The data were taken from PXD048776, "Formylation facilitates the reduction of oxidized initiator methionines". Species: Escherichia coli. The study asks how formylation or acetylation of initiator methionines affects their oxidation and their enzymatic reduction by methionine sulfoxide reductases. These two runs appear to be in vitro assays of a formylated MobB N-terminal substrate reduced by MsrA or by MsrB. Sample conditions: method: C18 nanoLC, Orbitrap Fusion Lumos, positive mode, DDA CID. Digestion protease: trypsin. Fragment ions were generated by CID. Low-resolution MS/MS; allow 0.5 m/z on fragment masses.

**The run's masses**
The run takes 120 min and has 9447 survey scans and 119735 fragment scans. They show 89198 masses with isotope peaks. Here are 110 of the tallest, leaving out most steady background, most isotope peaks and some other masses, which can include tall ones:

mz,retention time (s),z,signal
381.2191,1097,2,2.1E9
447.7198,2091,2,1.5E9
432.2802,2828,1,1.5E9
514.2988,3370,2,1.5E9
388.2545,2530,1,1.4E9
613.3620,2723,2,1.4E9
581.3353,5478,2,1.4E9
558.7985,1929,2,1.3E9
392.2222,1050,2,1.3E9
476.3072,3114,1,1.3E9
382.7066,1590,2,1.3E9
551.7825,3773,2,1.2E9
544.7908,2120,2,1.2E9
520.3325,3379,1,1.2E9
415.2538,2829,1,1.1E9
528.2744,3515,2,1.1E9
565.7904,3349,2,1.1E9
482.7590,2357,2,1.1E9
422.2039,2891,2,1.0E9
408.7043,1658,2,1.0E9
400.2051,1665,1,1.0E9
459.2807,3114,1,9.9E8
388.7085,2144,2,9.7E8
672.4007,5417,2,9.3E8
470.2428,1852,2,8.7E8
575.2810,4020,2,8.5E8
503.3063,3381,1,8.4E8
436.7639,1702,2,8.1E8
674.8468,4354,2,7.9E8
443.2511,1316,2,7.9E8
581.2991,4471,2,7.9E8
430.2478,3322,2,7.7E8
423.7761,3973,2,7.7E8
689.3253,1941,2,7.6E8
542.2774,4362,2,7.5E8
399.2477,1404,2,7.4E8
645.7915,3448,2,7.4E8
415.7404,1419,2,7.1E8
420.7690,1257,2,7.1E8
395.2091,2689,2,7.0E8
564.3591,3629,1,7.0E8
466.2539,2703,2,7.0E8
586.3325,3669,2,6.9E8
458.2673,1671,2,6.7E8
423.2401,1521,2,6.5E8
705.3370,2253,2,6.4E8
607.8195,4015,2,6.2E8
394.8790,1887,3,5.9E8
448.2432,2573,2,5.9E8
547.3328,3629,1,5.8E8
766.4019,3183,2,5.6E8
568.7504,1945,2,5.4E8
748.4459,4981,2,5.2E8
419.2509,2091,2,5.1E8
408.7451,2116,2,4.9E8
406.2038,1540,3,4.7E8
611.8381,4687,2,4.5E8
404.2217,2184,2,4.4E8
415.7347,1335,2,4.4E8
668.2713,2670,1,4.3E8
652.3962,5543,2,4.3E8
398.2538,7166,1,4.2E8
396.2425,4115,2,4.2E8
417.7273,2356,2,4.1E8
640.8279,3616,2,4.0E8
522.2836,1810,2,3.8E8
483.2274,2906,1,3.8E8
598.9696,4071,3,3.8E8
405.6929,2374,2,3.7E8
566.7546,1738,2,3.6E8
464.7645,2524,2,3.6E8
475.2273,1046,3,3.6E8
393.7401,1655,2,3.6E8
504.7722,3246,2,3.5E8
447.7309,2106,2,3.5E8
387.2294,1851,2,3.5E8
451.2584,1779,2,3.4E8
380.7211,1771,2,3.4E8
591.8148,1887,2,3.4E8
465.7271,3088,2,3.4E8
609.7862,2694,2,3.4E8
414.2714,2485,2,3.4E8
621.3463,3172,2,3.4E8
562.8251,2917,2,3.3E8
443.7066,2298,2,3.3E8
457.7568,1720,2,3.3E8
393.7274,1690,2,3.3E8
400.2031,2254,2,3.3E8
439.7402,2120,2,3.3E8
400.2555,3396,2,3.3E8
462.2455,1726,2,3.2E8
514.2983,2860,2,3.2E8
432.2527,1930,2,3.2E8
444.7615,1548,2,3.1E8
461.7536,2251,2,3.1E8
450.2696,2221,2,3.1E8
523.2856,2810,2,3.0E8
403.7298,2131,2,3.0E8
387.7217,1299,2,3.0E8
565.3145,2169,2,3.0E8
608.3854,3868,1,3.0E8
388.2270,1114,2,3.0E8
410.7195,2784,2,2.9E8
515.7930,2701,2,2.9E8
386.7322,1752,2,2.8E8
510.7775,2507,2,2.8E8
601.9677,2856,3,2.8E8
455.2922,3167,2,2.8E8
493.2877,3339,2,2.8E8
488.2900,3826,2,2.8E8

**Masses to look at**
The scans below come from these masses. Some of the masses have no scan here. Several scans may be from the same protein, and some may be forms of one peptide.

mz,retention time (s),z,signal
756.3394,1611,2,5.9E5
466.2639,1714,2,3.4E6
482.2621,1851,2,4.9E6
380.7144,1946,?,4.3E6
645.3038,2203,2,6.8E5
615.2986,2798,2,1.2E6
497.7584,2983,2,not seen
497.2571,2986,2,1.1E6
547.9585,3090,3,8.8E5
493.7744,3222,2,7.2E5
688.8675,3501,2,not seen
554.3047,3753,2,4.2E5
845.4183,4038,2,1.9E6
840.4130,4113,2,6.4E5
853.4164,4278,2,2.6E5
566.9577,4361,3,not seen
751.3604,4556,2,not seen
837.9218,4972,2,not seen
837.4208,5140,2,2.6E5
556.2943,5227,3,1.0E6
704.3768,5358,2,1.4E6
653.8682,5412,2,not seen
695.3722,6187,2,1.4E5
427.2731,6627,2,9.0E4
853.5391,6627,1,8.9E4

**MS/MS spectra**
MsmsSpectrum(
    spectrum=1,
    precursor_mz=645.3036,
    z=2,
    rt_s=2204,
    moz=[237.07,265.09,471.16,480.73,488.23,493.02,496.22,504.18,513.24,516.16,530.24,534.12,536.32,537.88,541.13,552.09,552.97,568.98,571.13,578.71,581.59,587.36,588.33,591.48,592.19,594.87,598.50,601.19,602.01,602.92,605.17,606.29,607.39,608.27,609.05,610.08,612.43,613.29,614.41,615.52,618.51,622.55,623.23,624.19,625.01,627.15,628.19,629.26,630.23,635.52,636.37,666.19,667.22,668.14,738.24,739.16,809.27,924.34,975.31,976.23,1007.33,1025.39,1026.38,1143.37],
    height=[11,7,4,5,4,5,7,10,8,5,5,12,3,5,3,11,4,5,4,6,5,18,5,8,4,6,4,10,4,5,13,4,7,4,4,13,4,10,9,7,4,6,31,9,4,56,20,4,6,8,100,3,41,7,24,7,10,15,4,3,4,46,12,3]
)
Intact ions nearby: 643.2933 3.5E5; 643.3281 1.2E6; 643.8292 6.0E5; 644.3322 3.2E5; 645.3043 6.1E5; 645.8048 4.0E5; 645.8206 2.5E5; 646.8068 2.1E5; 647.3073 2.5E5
Fragment matches: 496.22 y4 | 610.08 y5 | 667.22 y6 | 738.24 y7 | 809.27 y8 | 924.34 y9 | 1025.39 y10 | 513.24 y10(2+) | 265.09 b2 | 552.09 b5 | 623.23 b6 | 1143.37 b11 | 592.19 y5-18 | 1007.33 y10-18 | 504.18 y10-18(2+) | 534.12 b5-18 | 605.17 b6-18 | 237.07 a2 | 636.37 precursor-18(2+) | 552.97 b5 iso1 | 606.29 b6-18 iso1 | 624.19 b6 iso1 | 668.14 y6 iso1 | 739.16 y7 iso1 | 1026.38 y10 iso1
Candidate: TYTDAAGNTFTK (confident)
Protein: Membrane protein insertase YidC (yidC, P65625)

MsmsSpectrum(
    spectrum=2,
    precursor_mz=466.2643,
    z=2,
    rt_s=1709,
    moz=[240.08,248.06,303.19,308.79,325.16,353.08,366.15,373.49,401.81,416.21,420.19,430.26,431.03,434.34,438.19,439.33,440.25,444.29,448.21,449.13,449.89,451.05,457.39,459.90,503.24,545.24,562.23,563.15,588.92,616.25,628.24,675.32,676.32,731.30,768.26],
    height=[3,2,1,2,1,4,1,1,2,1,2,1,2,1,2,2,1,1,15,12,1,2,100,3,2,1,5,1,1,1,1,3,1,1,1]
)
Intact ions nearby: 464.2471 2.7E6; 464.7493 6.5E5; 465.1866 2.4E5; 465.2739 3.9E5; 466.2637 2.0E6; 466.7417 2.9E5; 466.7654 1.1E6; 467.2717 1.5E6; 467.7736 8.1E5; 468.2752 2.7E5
Fragment matches: 448.21 y4 | 562.23 y5 | 675.32 y6 | 431.03 y4-17 | 240.08 b2-17 | 353.08 b3-17 | 457.39 precursor-18(2+) | 563.15 y5 iso1 | 676.32 y6 iso1
Candidate: QQLNSLTK (probable)
Protein: Phosphoethanolamine transferase EptC (eptC, P0CB39)

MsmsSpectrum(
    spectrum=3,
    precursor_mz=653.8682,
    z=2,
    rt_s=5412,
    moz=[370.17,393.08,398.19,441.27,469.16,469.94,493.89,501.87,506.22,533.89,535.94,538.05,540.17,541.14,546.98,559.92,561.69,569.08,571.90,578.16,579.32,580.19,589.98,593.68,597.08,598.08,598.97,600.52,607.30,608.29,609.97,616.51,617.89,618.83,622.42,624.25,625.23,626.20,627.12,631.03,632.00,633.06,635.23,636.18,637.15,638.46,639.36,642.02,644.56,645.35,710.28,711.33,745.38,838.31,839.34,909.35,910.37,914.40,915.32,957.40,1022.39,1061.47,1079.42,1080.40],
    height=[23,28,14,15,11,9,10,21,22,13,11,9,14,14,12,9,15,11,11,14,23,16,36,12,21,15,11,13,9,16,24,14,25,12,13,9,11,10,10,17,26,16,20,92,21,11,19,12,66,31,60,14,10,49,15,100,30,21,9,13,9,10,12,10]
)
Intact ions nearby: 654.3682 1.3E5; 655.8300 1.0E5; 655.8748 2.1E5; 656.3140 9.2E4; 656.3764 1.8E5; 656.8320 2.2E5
Fragment matches: 393.08 y3 | 506.22 y4 | 710.28 y6 | 838.31 y7 | 909.35 y8 | 1022.39 y9 | 1079.42 y10 | 540.17 y10(2+) | 589.98 y11(2+) | 398.19 b5 | 469.16 b6 | 914.40 b10 | 1061.47 b11 | 635.23 y5-18 | 370.17 a5 | 636.18 b8-18 or y5-17 | 644.56 precursor-18(2+) | 711.33 y6 iso1 | 839.34 y7 iso1 | 910.37 y8 iso1 | 915.32 b10 iso1 | 1080.40 y10 iso1
Candidate: AGVGIAQGFLFAR (confident)
Protein: Probable cyclic di-GMP phosphodiesterase PdeK (pdeK, P37649)

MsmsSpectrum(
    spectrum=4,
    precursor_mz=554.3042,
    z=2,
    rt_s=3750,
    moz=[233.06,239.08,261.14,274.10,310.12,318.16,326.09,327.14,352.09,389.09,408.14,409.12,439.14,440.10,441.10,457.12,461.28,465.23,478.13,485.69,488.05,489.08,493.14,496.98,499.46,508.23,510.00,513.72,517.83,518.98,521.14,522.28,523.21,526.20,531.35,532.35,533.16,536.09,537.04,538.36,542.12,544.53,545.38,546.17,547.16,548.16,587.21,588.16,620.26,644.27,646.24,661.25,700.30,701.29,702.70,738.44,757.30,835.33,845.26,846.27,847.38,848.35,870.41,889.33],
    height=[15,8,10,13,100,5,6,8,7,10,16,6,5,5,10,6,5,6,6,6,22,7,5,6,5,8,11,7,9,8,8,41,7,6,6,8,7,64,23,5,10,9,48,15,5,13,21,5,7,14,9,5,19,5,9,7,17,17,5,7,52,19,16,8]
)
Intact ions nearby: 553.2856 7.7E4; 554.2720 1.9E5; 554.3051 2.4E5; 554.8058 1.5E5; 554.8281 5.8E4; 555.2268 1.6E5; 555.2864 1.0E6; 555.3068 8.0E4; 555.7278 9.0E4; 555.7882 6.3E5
Fragment matches: 488.05 y4 | 587.21 y5 | 700.30 y6 | 847.38 y7 | 261.14 b2 | 408.14 b3 | 521.14 b4 | 620.26 b5 | 233.06 a2 | 493.14 a4 | 545.38 precursor-18(2+) | 409.12 b3 iso1 | 489.08 y4 iso1 | 588.16 y5 iso1 | 701.29 y6 iso1 | 848.35 y7 iso1
Candidate: M[+15.9949]IFIVFHGK (confident)
Protein: NADH-quinone oxidoreductase subunit L (nuoL, P33607)

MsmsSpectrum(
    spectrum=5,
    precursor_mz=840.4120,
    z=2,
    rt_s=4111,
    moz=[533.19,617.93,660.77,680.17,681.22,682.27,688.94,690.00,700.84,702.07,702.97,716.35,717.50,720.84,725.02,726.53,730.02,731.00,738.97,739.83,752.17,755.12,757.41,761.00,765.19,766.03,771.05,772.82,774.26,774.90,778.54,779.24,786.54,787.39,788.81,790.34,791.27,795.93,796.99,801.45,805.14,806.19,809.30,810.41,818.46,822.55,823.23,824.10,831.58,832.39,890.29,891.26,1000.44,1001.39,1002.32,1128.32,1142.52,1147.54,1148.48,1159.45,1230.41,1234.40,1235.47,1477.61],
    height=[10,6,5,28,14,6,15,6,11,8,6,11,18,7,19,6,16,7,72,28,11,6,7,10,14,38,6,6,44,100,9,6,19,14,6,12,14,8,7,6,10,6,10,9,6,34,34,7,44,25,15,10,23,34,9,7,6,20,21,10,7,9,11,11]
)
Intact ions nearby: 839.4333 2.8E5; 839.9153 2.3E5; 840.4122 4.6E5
Fragment matches: 533.19 y6 | 680.17 y7 | 890.29 y9 | 717.50 y14(2+) | 791.27 y15(2+) | 790.34 b7 | 1000.44 b9 | 1147.54 b10 | 738.97 b14(2+) | 774.26 b15(2+) | 831.58 precursor-18(2+) | 681.22 y7 iso1 | 891.26 y9 iso1
Candidate: VFAYATHPIFSGNAAN (confident)
Protein: Ribose-phosphate pyrophosphokinase (prs, P0A719)

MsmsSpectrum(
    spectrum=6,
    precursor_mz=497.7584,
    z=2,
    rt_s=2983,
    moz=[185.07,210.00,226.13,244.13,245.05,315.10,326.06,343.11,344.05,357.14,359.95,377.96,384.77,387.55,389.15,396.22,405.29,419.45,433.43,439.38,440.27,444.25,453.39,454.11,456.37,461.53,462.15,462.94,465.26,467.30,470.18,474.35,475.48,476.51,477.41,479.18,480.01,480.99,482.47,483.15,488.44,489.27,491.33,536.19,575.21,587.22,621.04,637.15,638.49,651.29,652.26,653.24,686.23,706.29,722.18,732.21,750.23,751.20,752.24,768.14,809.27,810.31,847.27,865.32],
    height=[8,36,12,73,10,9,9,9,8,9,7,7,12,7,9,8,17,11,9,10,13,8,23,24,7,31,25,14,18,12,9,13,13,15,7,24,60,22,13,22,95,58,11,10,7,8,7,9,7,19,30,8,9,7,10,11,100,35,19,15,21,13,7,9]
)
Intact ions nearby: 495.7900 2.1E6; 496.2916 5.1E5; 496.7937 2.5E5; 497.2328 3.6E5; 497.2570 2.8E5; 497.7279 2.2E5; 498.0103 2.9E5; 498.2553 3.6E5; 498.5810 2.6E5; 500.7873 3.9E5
Fragment matches: 357.14 y3 | 651.29 y5 | 865.32 y7 | 433.43 y7(2+) | 461.53 y8(2+) | 343.11 b4 | 637.15 b6 | 732.21 b7-18 | 226.13 b3-18 or y2-18 | 244.13 y2 or b3 | 750.23 y6 or b7 | 488.44 precursor-18(2+)
Candidate: AGDVM[+15.9949]FIPK with an M+1 precursor (confident)
Protein: Acetate kinase EutQ (eutQ, P76555)

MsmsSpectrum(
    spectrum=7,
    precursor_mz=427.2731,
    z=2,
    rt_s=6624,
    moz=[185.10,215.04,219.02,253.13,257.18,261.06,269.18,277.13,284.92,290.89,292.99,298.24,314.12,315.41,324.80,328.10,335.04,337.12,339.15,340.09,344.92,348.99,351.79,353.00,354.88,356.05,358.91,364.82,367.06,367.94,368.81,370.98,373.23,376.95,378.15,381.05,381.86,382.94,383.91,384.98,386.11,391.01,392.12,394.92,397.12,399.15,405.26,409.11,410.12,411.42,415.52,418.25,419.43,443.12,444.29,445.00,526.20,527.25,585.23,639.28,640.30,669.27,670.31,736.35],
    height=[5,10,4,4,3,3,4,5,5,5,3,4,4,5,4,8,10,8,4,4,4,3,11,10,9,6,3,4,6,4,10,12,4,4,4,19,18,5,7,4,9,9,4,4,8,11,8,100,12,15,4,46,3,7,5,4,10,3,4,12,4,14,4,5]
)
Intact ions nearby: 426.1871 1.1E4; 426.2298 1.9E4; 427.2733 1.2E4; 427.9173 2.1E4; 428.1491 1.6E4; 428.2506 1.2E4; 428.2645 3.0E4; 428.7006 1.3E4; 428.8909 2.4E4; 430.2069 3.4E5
Fragment matches: 215.04 y2 | 328.10 y3 | 443.12 y4 | 669.27 y6 | 185.10 b2 | 298.24 b3 | 526.20 b5 | 639.28 b6 | 736.35 b7 | 418.25 precursor-18(2+) | 527.25 b5 iso1 | 640.30 b6 iso1 | 670.31 y6 iso1
Candidate: ALLIDLPV (confident)
Protein: Pirin-like protein YhaK (yhaK, P58115)

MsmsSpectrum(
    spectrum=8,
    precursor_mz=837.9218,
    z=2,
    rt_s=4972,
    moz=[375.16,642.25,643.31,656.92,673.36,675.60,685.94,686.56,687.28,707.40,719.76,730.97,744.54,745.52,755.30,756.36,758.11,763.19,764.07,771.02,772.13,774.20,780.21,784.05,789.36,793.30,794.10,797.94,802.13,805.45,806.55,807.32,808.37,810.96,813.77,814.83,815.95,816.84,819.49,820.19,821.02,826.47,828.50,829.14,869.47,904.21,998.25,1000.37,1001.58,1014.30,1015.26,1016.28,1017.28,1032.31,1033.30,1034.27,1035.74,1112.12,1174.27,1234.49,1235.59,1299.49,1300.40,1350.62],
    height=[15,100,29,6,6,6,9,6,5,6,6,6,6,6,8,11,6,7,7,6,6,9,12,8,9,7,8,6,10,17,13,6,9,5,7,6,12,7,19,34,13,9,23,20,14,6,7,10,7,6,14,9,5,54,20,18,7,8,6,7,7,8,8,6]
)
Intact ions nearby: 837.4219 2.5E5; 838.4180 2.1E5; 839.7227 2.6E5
Fragment matches: 375.16 y3 | 642.25 y6 | 755.30 y7 | 869.47 y8 | 1000.37 y9 | 1234.49 y11 | 1032.31 b9 | 1299.49 b12 | 1014.30 b9-18 | 1015.26 b9-17 | 828.50 precursor-18(2+) | 643.31 y6 iso1 | 1016.28 b9-17 iso1 | 1033.30 b9 iso1
Candidate: DPLNSM[+15.9949]MNIPAVLSR with an M+1 precursor (possible); alternatively DPLNSMM[+15.9949]NIPAVLSR with an M+1 precursor (possible)
Protein: NADH-quinone oxidoreductase subunit L (nuoL, P33607)

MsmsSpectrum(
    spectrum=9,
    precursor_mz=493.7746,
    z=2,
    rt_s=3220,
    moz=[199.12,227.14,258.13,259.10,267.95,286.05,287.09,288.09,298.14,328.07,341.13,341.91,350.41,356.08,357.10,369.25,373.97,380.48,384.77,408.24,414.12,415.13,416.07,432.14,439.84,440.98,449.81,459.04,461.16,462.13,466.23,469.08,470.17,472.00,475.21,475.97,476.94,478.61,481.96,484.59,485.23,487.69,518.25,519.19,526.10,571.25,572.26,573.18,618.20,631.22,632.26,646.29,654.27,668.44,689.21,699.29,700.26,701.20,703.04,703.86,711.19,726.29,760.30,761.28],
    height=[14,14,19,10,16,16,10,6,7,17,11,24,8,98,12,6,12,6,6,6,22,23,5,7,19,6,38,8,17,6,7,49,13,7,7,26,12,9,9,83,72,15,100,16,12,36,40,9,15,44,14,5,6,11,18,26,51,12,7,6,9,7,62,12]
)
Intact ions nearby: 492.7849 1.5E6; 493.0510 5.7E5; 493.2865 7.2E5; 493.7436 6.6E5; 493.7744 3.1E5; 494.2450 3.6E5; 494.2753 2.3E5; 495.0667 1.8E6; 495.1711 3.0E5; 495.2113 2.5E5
Fragment matches: 432.14 y3 | 618.20 y4 | 689.21 y5 | 760.30 y6 | 227.14 b2 | 298.14 b3 | 369.25 b4 | 286.05 y2-18 | 414.12 y3-18 | 415.13 y3-17 | 199.12 a2 | 484.59 precursor-18(2+) | 416.07 y3-17 iso1 | 761.28 y6 iso1
Candidate: LLAAWQER (probable)
Protein: Probable cyclic di-GMP phosphodiesterase PdeK (pdeK, P37649)

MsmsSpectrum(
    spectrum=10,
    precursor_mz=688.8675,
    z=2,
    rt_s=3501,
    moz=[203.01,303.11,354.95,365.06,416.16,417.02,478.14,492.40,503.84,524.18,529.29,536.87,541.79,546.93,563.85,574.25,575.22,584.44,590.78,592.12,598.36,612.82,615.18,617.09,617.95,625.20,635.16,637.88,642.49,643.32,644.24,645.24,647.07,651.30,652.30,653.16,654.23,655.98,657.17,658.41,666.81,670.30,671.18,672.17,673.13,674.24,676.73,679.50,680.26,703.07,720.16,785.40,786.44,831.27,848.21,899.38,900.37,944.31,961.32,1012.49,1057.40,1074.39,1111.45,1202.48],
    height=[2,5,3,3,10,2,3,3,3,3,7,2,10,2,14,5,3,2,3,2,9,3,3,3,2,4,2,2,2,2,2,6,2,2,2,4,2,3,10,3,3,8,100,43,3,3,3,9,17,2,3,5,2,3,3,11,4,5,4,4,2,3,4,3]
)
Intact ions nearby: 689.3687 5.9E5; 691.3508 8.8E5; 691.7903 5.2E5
Fragment matches: 303.11 y2 | 416.16 y3 | 529.29 y4 | 657.17 y5 | 785.40 y6 | 899.38 y7 | 1012.49 y8 | 563.85 y9(2+) | 645.24 y10(2+) | 365.06 b3 | 478.14 b4 | 592.12 b5 | 720.16 b6 | 848.21 b7 | 961.32 b8 | 1074.39 b9 | 1202.48 b10 | 574.25 b5-18 | 831.27 b7-17 | 944.31 b8-17 | 1057.40 b9-17 | 679.50 precursor-18(2+) | 417.02 y3 iso1 | 786.44 y6 iso1 | 900.37 y7 iso1
Candidate: SYNLNQQLLQR (confident)
Protein: Probable cyclic di-GMP phosphodiesterase PdeK (pdeK, P37649)

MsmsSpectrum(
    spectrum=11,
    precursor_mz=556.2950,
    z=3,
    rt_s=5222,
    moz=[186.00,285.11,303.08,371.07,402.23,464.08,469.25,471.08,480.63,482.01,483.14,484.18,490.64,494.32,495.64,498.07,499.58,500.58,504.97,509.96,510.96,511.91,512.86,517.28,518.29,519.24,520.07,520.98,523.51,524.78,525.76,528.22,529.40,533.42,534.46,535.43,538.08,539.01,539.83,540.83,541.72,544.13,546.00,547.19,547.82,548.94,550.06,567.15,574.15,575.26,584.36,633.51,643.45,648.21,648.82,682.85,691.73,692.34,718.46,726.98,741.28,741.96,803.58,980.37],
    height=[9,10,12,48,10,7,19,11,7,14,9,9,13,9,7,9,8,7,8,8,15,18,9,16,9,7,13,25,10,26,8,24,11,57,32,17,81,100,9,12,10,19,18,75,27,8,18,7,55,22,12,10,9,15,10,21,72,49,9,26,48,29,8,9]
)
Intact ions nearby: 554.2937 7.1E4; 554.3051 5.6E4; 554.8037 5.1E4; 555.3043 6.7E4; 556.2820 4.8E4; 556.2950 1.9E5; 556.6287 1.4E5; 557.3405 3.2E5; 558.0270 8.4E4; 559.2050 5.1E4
Fragment matches: 303.08 y3 | 402.23 y4 | 517.28 y5 | 574.15 y6 | 469.25 y9(2+) | 584.36 y11(2+) | 648.21 y12(2+) | 691.73 y13(2+) | 741.28 y14(2+) | 186.00 b2 | 285.11 b3 | 980.37 b9 | 490.64 b9(2+) | 547.19 b10(2+) | 633.51 b12(2+) | 718.46 b14(2+) | 682.85 b13(2+) or y13-18(2+) | 575.26 y6 iso1
Candidate: ANVSQVMHIIGDVAGR (confident)
Protein: Ribose-phosphate pyrophosphokinase (prs, P0A719)

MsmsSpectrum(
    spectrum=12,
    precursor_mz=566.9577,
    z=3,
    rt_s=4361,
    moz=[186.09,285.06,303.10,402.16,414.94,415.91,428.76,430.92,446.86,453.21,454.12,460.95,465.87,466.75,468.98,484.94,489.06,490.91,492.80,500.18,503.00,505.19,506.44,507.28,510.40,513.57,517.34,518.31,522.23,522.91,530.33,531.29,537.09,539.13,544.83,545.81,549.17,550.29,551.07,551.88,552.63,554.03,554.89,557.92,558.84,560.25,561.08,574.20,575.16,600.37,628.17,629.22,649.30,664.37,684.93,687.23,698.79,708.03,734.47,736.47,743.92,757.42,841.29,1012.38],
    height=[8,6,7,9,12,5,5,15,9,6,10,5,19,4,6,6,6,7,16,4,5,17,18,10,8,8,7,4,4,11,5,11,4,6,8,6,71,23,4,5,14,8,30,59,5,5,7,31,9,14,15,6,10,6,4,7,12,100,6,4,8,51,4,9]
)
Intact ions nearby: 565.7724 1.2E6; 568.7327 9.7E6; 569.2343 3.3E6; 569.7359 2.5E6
Against scan 11, the neutral mass is about 31.99 Da heavier. The peaks in common include scan 11's b2, y3, y4, y5 and y6. Shifted by that mass, divided by the ion's charge: scan 11's b9 to 1012.38, b12(2+) to 649.30, y11(2+) to 600.37, y12(2+) to 664.37, y13(2+) to 708.03.
Fragment matches: 303.10 y3 | 402.16 y4 | 517.34 y5 | 574.20 y6 | 687.23 y7 | 600.37 y11(2+) | 664.37 y12(2+) | 708.03 y13(2+) | 757.42 y14(2+) | 186.09 b2 | 1012.38 b9 | 649.30 b12(2+) | 698.79 b13(2+) or y13-18(2+) | 575.16 y6 iso1
Candidate: ANVSQVM[+31.9898]HIIGDVAGR (probable)
Protein: Ribose-phosphate pyrophosphokinase (prs, P0A719)

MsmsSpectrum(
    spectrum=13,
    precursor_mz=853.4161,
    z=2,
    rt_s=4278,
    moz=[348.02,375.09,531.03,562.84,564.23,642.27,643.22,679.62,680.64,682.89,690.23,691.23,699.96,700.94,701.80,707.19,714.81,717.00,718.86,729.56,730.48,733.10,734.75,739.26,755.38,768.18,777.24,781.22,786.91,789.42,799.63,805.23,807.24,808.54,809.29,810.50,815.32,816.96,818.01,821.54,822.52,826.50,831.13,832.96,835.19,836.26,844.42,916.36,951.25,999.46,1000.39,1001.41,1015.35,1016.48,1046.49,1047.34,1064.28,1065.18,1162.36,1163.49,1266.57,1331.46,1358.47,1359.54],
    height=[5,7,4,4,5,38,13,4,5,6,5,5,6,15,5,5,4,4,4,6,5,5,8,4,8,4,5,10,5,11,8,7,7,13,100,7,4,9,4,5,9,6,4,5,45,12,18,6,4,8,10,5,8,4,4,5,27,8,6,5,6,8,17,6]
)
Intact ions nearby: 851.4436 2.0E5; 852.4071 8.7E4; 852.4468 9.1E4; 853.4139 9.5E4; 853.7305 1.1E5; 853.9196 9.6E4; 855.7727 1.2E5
Fragment matches: 375.09 y3 | 642.27 y6 | 755.38 y7 | 1266.57 y11 | 690.23 b6 | 951.25 b8 | 1064.28 b9 | 1331.46 b12 | 999.46 y9-17 | 1162.36 y10-17 | 1047.34 b9-17 | 844.42 precursor-18(2+) | 643.22 y6 iso1 | 1065.18 b9 iso1 | 1163.49 y10-17 iso1
Candidate: DPLNSM[+31.9898]M[+15.9949]NIPAVLSR (possible)
Protein: NADH-quinone oxidoreductase subunit L (nuoL, P33607), if the peptide is right

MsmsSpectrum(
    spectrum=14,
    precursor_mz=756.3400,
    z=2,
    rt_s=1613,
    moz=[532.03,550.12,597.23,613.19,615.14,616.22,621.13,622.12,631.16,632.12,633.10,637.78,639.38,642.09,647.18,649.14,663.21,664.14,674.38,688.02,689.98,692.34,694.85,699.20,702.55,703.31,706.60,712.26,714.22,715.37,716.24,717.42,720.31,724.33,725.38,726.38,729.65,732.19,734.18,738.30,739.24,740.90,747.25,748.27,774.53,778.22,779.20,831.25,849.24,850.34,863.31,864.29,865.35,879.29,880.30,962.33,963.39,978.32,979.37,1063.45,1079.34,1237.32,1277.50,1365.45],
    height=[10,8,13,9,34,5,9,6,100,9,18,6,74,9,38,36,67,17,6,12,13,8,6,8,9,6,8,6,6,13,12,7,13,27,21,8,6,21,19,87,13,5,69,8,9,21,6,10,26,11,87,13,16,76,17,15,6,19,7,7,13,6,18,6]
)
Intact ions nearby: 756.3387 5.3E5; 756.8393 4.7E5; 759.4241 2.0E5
Fragment matches: 647.18 y5 | 863.31 y7 | 1063.45 y9 | 649.14 b6 | 865.35 b8 | 1237.32 b11 | 1365.45 b12 | 732.19 b7-18 | 550.12 b5 or y4 | 631.16 b6-18 or y11(2+) | 962.33 y8 or b9 | 747.25 precursor-18(2+) | 864.29 y7 iso1
Candidate: M[+31.9898]SPTTVTDPM[+15.9949]QQK (likely); alternatively M[+31.9898]SPTTVTDP[+15.9949]MQQK (unlikely)
Protein: Membrane protein insertase YidC (yidC, P65625)

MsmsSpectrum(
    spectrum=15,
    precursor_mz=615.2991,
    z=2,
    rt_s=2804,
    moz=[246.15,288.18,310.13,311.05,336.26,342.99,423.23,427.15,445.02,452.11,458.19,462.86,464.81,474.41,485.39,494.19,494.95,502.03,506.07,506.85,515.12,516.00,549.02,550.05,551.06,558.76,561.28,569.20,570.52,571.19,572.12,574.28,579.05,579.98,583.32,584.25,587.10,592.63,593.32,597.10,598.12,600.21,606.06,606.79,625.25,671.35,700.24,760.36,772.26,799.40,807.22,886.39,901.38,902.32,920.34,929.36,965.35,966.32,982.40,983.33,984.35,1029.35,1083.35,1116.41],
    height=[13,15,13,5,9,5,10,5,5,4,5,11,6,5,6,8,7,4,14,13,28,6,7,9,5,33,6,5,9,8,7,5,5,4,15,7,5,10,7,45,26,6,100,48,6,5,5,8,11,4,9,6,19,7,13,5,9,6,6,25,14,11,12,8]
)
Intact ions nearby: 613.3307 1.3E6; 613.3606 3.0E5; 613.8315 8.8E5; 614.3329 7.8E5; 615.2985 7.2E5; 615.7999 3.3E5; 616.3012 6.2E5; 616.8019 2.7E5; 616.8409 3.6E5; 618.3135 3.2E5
Fragment matches: 310.13 y2 | 423.23 y3 | 494.19 y4 | 625.25 y5 | 772.26 y6 | 901.38 y7 | 1029.35 y8 | 515.12 y8(2+) | 1116.41 y9 | 558.76 y9(2+) | 458.19 b4 | 807.22 b7 | 920.34 b8 | 1083.35 b9 | 587.10 b5-18 | 606.06 precursor-18(2+)
Candidate: ISQEM[+15.9949]MALYK (likely); alternatively ISQEMM[+15.9949]ALYK (unlikely)
Protein: Membrane protein insertase YidC (yidC, P65625)

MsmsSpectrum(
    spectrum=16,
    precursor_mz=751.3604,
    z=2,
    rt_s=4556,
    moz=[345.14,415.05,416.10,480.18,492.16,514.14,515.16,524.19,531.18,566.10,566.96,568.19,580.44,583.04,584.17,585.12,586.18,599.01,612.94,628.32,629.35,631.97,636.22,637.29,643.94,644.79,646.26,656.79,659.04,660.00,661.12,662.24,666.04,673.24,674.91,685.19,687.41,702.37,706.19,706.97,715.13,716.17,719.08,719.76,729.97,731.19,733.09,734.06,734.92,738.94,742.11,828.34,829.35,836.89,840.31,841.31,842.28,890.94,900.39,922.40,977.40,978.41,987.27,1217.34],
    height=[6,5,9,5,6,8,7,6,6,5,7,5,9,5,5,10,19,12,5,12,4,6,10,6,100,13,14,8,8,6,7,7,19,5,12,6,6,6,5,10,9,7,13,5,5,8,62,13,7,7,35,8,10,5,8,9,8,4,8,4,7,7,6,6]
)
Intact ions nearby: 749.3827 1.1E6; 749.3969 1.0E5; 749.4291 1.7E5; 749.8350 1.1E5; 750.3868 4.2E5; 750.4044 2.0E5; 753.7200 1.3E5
Fragment matches: 345.14 y3 | 416.10 y4 | 636.22 y6 | 840.31 y8 | 987.27 y9 | 1217.34 y11 | 666.04 y12(2+) | 514.14 b5 | 661.12 b6 | 922.40 b9 | 656.79 y12-18(2+) | 742.11 precursor-18(2+)
Candidate: VALDDFGM[+15.9949]GYAGLR with an M+1 precursor (possible)
Protein: Probable cyclic di-GMP phosphodiesterase PdeK (pdeK, P37649), if the peptide is right

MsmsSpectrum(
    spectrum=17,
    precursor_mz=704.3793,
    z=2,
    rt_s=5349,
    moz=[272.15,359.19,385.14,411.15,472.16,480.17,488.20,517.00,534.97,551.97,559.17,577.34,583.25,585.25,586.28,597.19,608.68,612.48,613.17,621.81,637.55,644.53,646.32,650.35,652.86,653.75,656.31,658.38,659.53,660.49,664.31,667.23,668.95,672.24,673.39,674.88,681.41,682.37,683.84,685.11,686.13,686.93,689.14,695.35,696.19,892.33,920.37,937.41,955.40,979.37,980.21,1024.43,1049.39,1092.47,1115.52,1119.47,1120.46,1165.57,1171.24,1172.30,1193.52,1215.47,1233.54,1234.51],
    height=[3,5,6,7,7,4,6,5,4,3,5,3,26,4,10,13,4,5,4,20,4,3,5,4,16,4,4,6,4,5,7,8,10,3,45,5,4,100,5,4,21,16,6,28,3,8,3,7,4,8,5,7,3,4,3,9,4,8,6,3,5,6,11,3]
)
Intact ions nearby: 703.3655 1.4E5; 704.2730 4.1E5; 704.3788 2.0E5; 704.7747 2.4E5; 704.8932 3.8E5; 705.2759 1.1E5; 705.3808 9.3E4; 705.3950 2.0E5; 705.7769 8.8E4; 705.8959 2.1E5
Fragment matches: 359.19 y3 | 559.17 y5 | 672.24 y6 | 979.37 y9 | 1193.52 y11 | 597.19 y11(2+) | 920.37 b9 | 1049.39 b10 | 1233.54 b12 | 411.15 b4-18 | 1215.47 b12-18 | 695.35 precursor-18(2+) | 980.21 y9 iso1 | 1234.51 b12 iso1
Candidate: TLTLSGM[+31.9898]LAEAIR (probable)
Protein: Ribose-phosphate pyrophosphokinase (prs, P0A719)

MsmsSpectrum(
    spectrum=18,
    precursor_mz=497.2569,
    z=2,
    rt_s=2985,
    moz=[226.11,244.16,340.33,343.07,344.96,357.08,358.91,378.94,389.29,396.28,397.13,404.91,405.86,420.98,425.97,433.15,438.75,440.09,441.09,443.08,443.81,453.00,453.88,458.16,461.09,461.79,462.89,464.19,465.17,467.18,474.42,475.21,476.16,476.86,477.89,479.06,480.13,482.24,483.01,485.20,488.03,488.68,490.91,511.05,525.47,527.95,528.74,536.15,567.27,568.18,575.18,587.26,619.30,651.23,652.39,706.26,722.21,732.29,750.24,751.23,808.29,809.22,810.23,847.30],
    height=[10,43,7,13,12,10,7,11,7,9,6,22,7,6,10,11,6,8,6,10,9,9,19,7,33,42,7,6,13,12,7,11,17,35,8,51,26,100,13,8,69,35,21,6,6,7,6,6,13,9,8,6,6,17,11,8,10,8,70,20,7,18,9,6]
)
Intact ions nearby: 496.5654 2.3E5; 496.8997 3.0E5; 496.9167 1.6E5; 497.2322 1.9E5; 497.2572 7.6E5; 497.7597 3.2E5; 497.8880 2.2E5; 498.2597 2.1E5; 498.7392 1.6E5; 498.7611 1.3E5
Fragment matches: 244.16 y2 | 357.08 y3 | 651.23 y5 | 433.15 y7(2+) | 461.79 y8(2+) | 343.07 b4 | 619.30 b6-18 | 226.11 y2-18 or b3-18 | 750.24 y6 or b7 | 488.03 precursor-18(2+)
Candidate: AGDVM[+15.9949]FIPK (confident)
Protein: Acetate kinase EutQ (eutQ, P76555)

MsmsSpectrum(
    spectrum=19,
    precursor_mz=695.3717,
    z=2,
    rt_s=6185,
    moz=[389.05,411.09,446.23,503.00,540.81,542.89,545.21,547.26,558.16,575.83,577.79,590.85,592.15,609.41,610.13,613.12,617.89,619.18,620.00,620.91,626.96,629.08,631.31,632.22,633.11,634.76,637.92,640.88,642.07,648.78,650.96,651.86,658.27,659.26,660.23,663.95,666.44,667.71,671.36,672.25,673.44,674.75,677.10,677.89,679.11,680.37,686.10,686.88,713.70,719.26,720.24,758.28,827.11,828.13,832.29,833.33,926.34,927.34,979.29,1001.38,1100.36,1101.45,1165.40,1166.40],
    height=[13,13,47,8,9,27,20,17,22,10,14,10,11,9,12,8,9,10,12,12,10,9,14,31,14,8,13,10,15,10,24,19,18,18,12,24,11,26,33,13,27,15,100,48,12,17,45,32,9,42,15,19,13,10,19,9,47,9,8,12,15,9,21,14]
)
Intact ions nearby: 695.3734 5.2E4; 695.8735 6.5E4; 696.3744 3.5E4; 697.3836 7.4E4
Fragment matches: 389.05 y3 | 446.23 y4 | 545.21 y5 | 632.22 y6 | 719.26 y7 | 832.29 y8 | 979.29 y9 | 1165.40 y11 | 411.09 b4 | 558.16 b5 | 671.36 b6 | 758.28 b7 | 1001.38 b10 | 926.34 b9-18 | 686.10 precursor-18(2+) | 633.11 y6 iso1 | 672.25 b6 iso1 | 720.24 y7 iso1 | 833.33 y8 iso1 | 927.34 b9-18 iso1 | 1166.40 y11 iso1
Candidate: [+26.0157]-VVADFLSSVGVDR (probable)
Protein: Ribose-phosphate pyrophosphokinase (prs, P0A719)

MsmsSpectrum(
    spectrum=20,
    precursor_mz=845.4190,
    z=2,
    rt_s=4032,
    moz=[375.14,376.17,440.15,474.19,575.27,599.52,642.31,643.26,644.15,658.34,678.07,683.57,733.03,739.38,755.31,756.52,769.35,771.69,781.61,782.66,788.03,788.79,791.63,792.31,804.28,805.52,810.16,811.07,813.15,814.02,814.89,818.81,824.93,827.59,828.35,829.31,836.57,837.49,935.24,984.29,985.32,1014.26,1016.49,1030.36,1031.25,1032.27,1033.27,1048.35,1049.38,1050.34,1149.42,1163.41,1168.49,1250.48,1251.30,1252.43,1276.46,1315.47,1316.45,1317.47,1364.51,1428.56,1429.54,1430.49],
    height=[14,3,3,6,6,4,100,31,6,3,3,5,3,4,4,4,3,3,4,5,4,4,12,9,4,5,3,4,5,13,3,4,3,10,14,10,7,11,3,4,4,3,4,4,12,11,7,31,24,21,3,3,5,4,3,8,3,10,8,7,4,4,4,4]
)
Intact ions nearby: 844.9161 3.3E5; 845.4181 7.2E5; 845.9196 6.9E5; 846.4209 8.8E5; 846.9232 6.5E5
Fragment matches: 375.14 y3 | 474.19 y4 | 642.31 y6 | 755.31 y7 | 1016.49 y9 | 1163.41 y10 | 1250.48 y11 | 1364.51 y12 | 739.38 y13(2+) | 440.15 b4 | 935.24 b8 | 1048.35 b9 | 1315.47 b12 | 1428.56 b13 | 804.28 b7-17 | 1030.36 b9-18 | 1031.25 b9-17 | 376.17 y3 iso1 | 643.26 y6 iso1 | 1049.38 b9 iso1 | 1251.30 y11 iso1 | 1316.45 b12 iso1 | 1429.54 b13 iso1
Candidate: DPLNSM[+15.9949]M[+15.9949]NIPAVLSR (confident)
Protein: NADH-quinone oxidoreductase subunit L (nuoL, P33607)

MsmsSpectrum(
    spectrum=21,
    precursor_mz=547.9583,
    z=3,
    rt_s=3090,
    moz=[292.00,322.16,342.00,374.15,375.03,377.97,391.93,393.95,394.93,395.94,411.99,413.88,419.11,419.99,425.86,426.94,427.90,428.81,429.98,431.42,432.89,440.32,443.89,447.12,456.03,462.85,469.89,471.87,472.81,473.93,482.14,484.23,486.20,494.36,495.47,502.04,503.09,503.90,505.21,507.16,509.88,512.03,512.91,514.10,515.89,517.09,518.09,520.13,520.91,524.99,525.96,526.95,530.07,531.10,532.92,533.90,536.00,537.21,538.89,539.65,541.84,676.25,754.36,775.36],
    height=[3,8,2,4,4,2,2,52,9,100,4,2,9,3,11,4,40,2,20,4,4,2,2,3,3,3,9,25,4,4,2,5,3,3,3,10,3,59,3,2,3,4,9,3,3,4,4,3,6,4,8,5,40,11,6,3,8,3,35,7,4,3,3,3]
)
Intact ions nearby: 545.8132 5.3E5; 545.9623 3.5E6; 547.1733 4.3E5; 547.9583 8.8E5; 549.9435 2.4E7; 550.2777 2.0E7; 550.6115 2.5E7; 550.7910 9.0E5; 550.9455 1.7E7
Fragment matches: no assignments
Candidate: unidentified

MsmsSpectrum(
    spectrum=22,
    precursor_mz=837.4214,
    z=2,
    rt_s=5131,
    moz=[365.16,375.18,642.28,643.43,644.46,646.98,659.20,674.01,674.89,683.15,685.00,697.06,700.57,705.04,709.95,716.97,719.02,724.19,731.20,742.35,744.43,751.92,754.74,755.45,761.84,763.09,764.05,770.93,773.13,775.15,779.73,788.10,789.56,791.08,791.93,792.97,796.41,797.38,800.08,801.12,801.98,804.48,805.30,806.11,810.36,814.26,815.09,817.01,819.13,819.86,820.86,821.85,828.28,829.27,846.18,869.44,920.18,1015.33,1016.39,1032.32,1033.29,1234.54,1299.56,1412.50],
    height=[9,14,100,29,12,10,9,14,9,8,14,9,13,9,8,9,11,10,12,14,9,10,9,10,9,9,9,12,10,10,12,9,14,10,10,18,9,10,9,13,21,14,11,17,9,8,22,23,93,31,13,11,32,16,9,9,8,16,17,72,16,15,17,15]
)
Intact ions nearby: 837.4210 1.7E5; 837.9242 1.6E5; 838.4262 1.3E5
Relative to scan 20, the neutral mass is about 16.00 Da lighter. Shared peaks include that scan's y3, y6, y7 and y9. Shifted by that mass: scan 20's b9 to 1032.32, b12 to 1299.56, b13 to 1412.50, y11 to 1234.54.
Fragment matches: 375.18 y3 | 642.28 y6 | 755.45 y7 | 869.44 y8 | 1016.39 y9 | 1234.54 y11 | 1032.32 b9 | 1299.56 b12 | 1412.50 b13 | 1015.33 b9-17 | 828.28 precursor-18(2+) | 643.43 y6 iso1 | 1033.29 b9 iso1
Candidate: DPLNSMM[+15.9949]NIPAVLSR (probable); alternatively DPLNSM[+15.9949]MNIPAVLSR (unlikely)
Protein: NADH-quinone oxidoreductase subunit L (nuoL, P33607)

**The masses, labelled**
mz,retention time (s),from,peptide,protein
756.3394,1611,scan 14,M[+31.9898]SPTTVTDPM[+15.9949]QQK (site uncertain),yidC
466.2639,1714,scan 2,QQLNSLTK,eptC
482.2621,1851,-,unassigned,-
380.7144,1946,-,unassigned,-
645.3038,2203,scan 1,TYTDAAGNTFTK,yidC
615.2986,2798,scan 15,ISQEM[+15.9949]MALYK (site uncertain),yidC
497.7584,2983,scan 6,AGDVM[+15.9949]FIPK with an M+1 precursor,eutQ
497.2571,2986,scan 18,AGDVM[+15.9949]FIPK,eutQ
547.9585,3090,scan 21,unassigned,-
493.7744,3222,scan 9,LLAAWQER,pdeK
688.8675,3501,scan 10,SYNLNQQLLQR,pdeK
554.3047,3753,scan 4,M[+15.9949]IFIVFHGK,nuoL
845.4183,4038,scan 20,DPLNSM[+15.9949]M[+15.9949]NIPAVLSR,nuoL
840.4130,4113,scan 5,VFAYATHPIFSGNAAN,prs
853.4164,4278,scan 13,DPLNSM[+31.9898]M[+15.9949]NIPAVLSR (only a guess),"nuoL, if the peptide is right"
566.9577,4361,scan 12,ANVSQVM[+31.9898]HIIGDVAGR,prs
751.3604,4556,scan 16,VALDDFGM[+15.9949]GYAGLR with an M+1 precursor (uncertain),"pdeK, if the peptide is right"
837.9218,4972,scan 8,DPLNSM[+15.9949]MNIPAVLSR with an M+1 precursor (site uncertain),nuoL
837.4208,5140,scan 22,DPLNSMM[+15.9949]NIPAVLSR (site uncertain),nuoL
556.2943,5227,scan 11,ANVSQVMHIIGDVAGR,prs
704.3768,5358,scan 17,TLTLSGM[+31.9898]LAEAIR,prs
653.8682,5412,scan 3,AGVGIAQGFLFAR,pdeK
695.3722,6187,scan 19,[+26.0157]-VVADFLSSVGVDR,prs
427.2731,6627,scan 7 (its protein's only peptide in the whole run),ALLIDLPV,yhaK (rests on one peptide)
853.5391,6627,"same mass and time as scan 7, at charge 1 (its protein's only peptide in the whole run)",ALLIDLPV,yhaK (rests on one peptide)

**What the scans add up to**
- Scans 1, 14 and 15: 3 peptides of Membrane protein insertase YidC (yidC, P65625). These scans cover residues 152-163, 404-413 and 481-493 of its 548 residues.
- Scans 3, 9 and 10: 3 peptides of Probable cyclic di-GMP phosphodiesterase PdeK (pdeK, P37649). These scans cover residues 223-233, 486-493 and 635-647 of its 662 residues. Scan 16 may belong here too.
- Scans 4, 8, 20 and 22: 2 peptides of NADH-quinone oxidoreductase subunit L (nuoL, P33607). These scans cover residues 432-440 and 563-577 of its 613 residues. Scan 13 may belong here too.
- Scans 5, 11, 12, 17 and 19: 4 peptides of Ribose-phosphate pyrophosphokinase (prs, P0A719). These scans cover residues 112-124, 199-214, 244-259 and 289-301 of its 315 residues.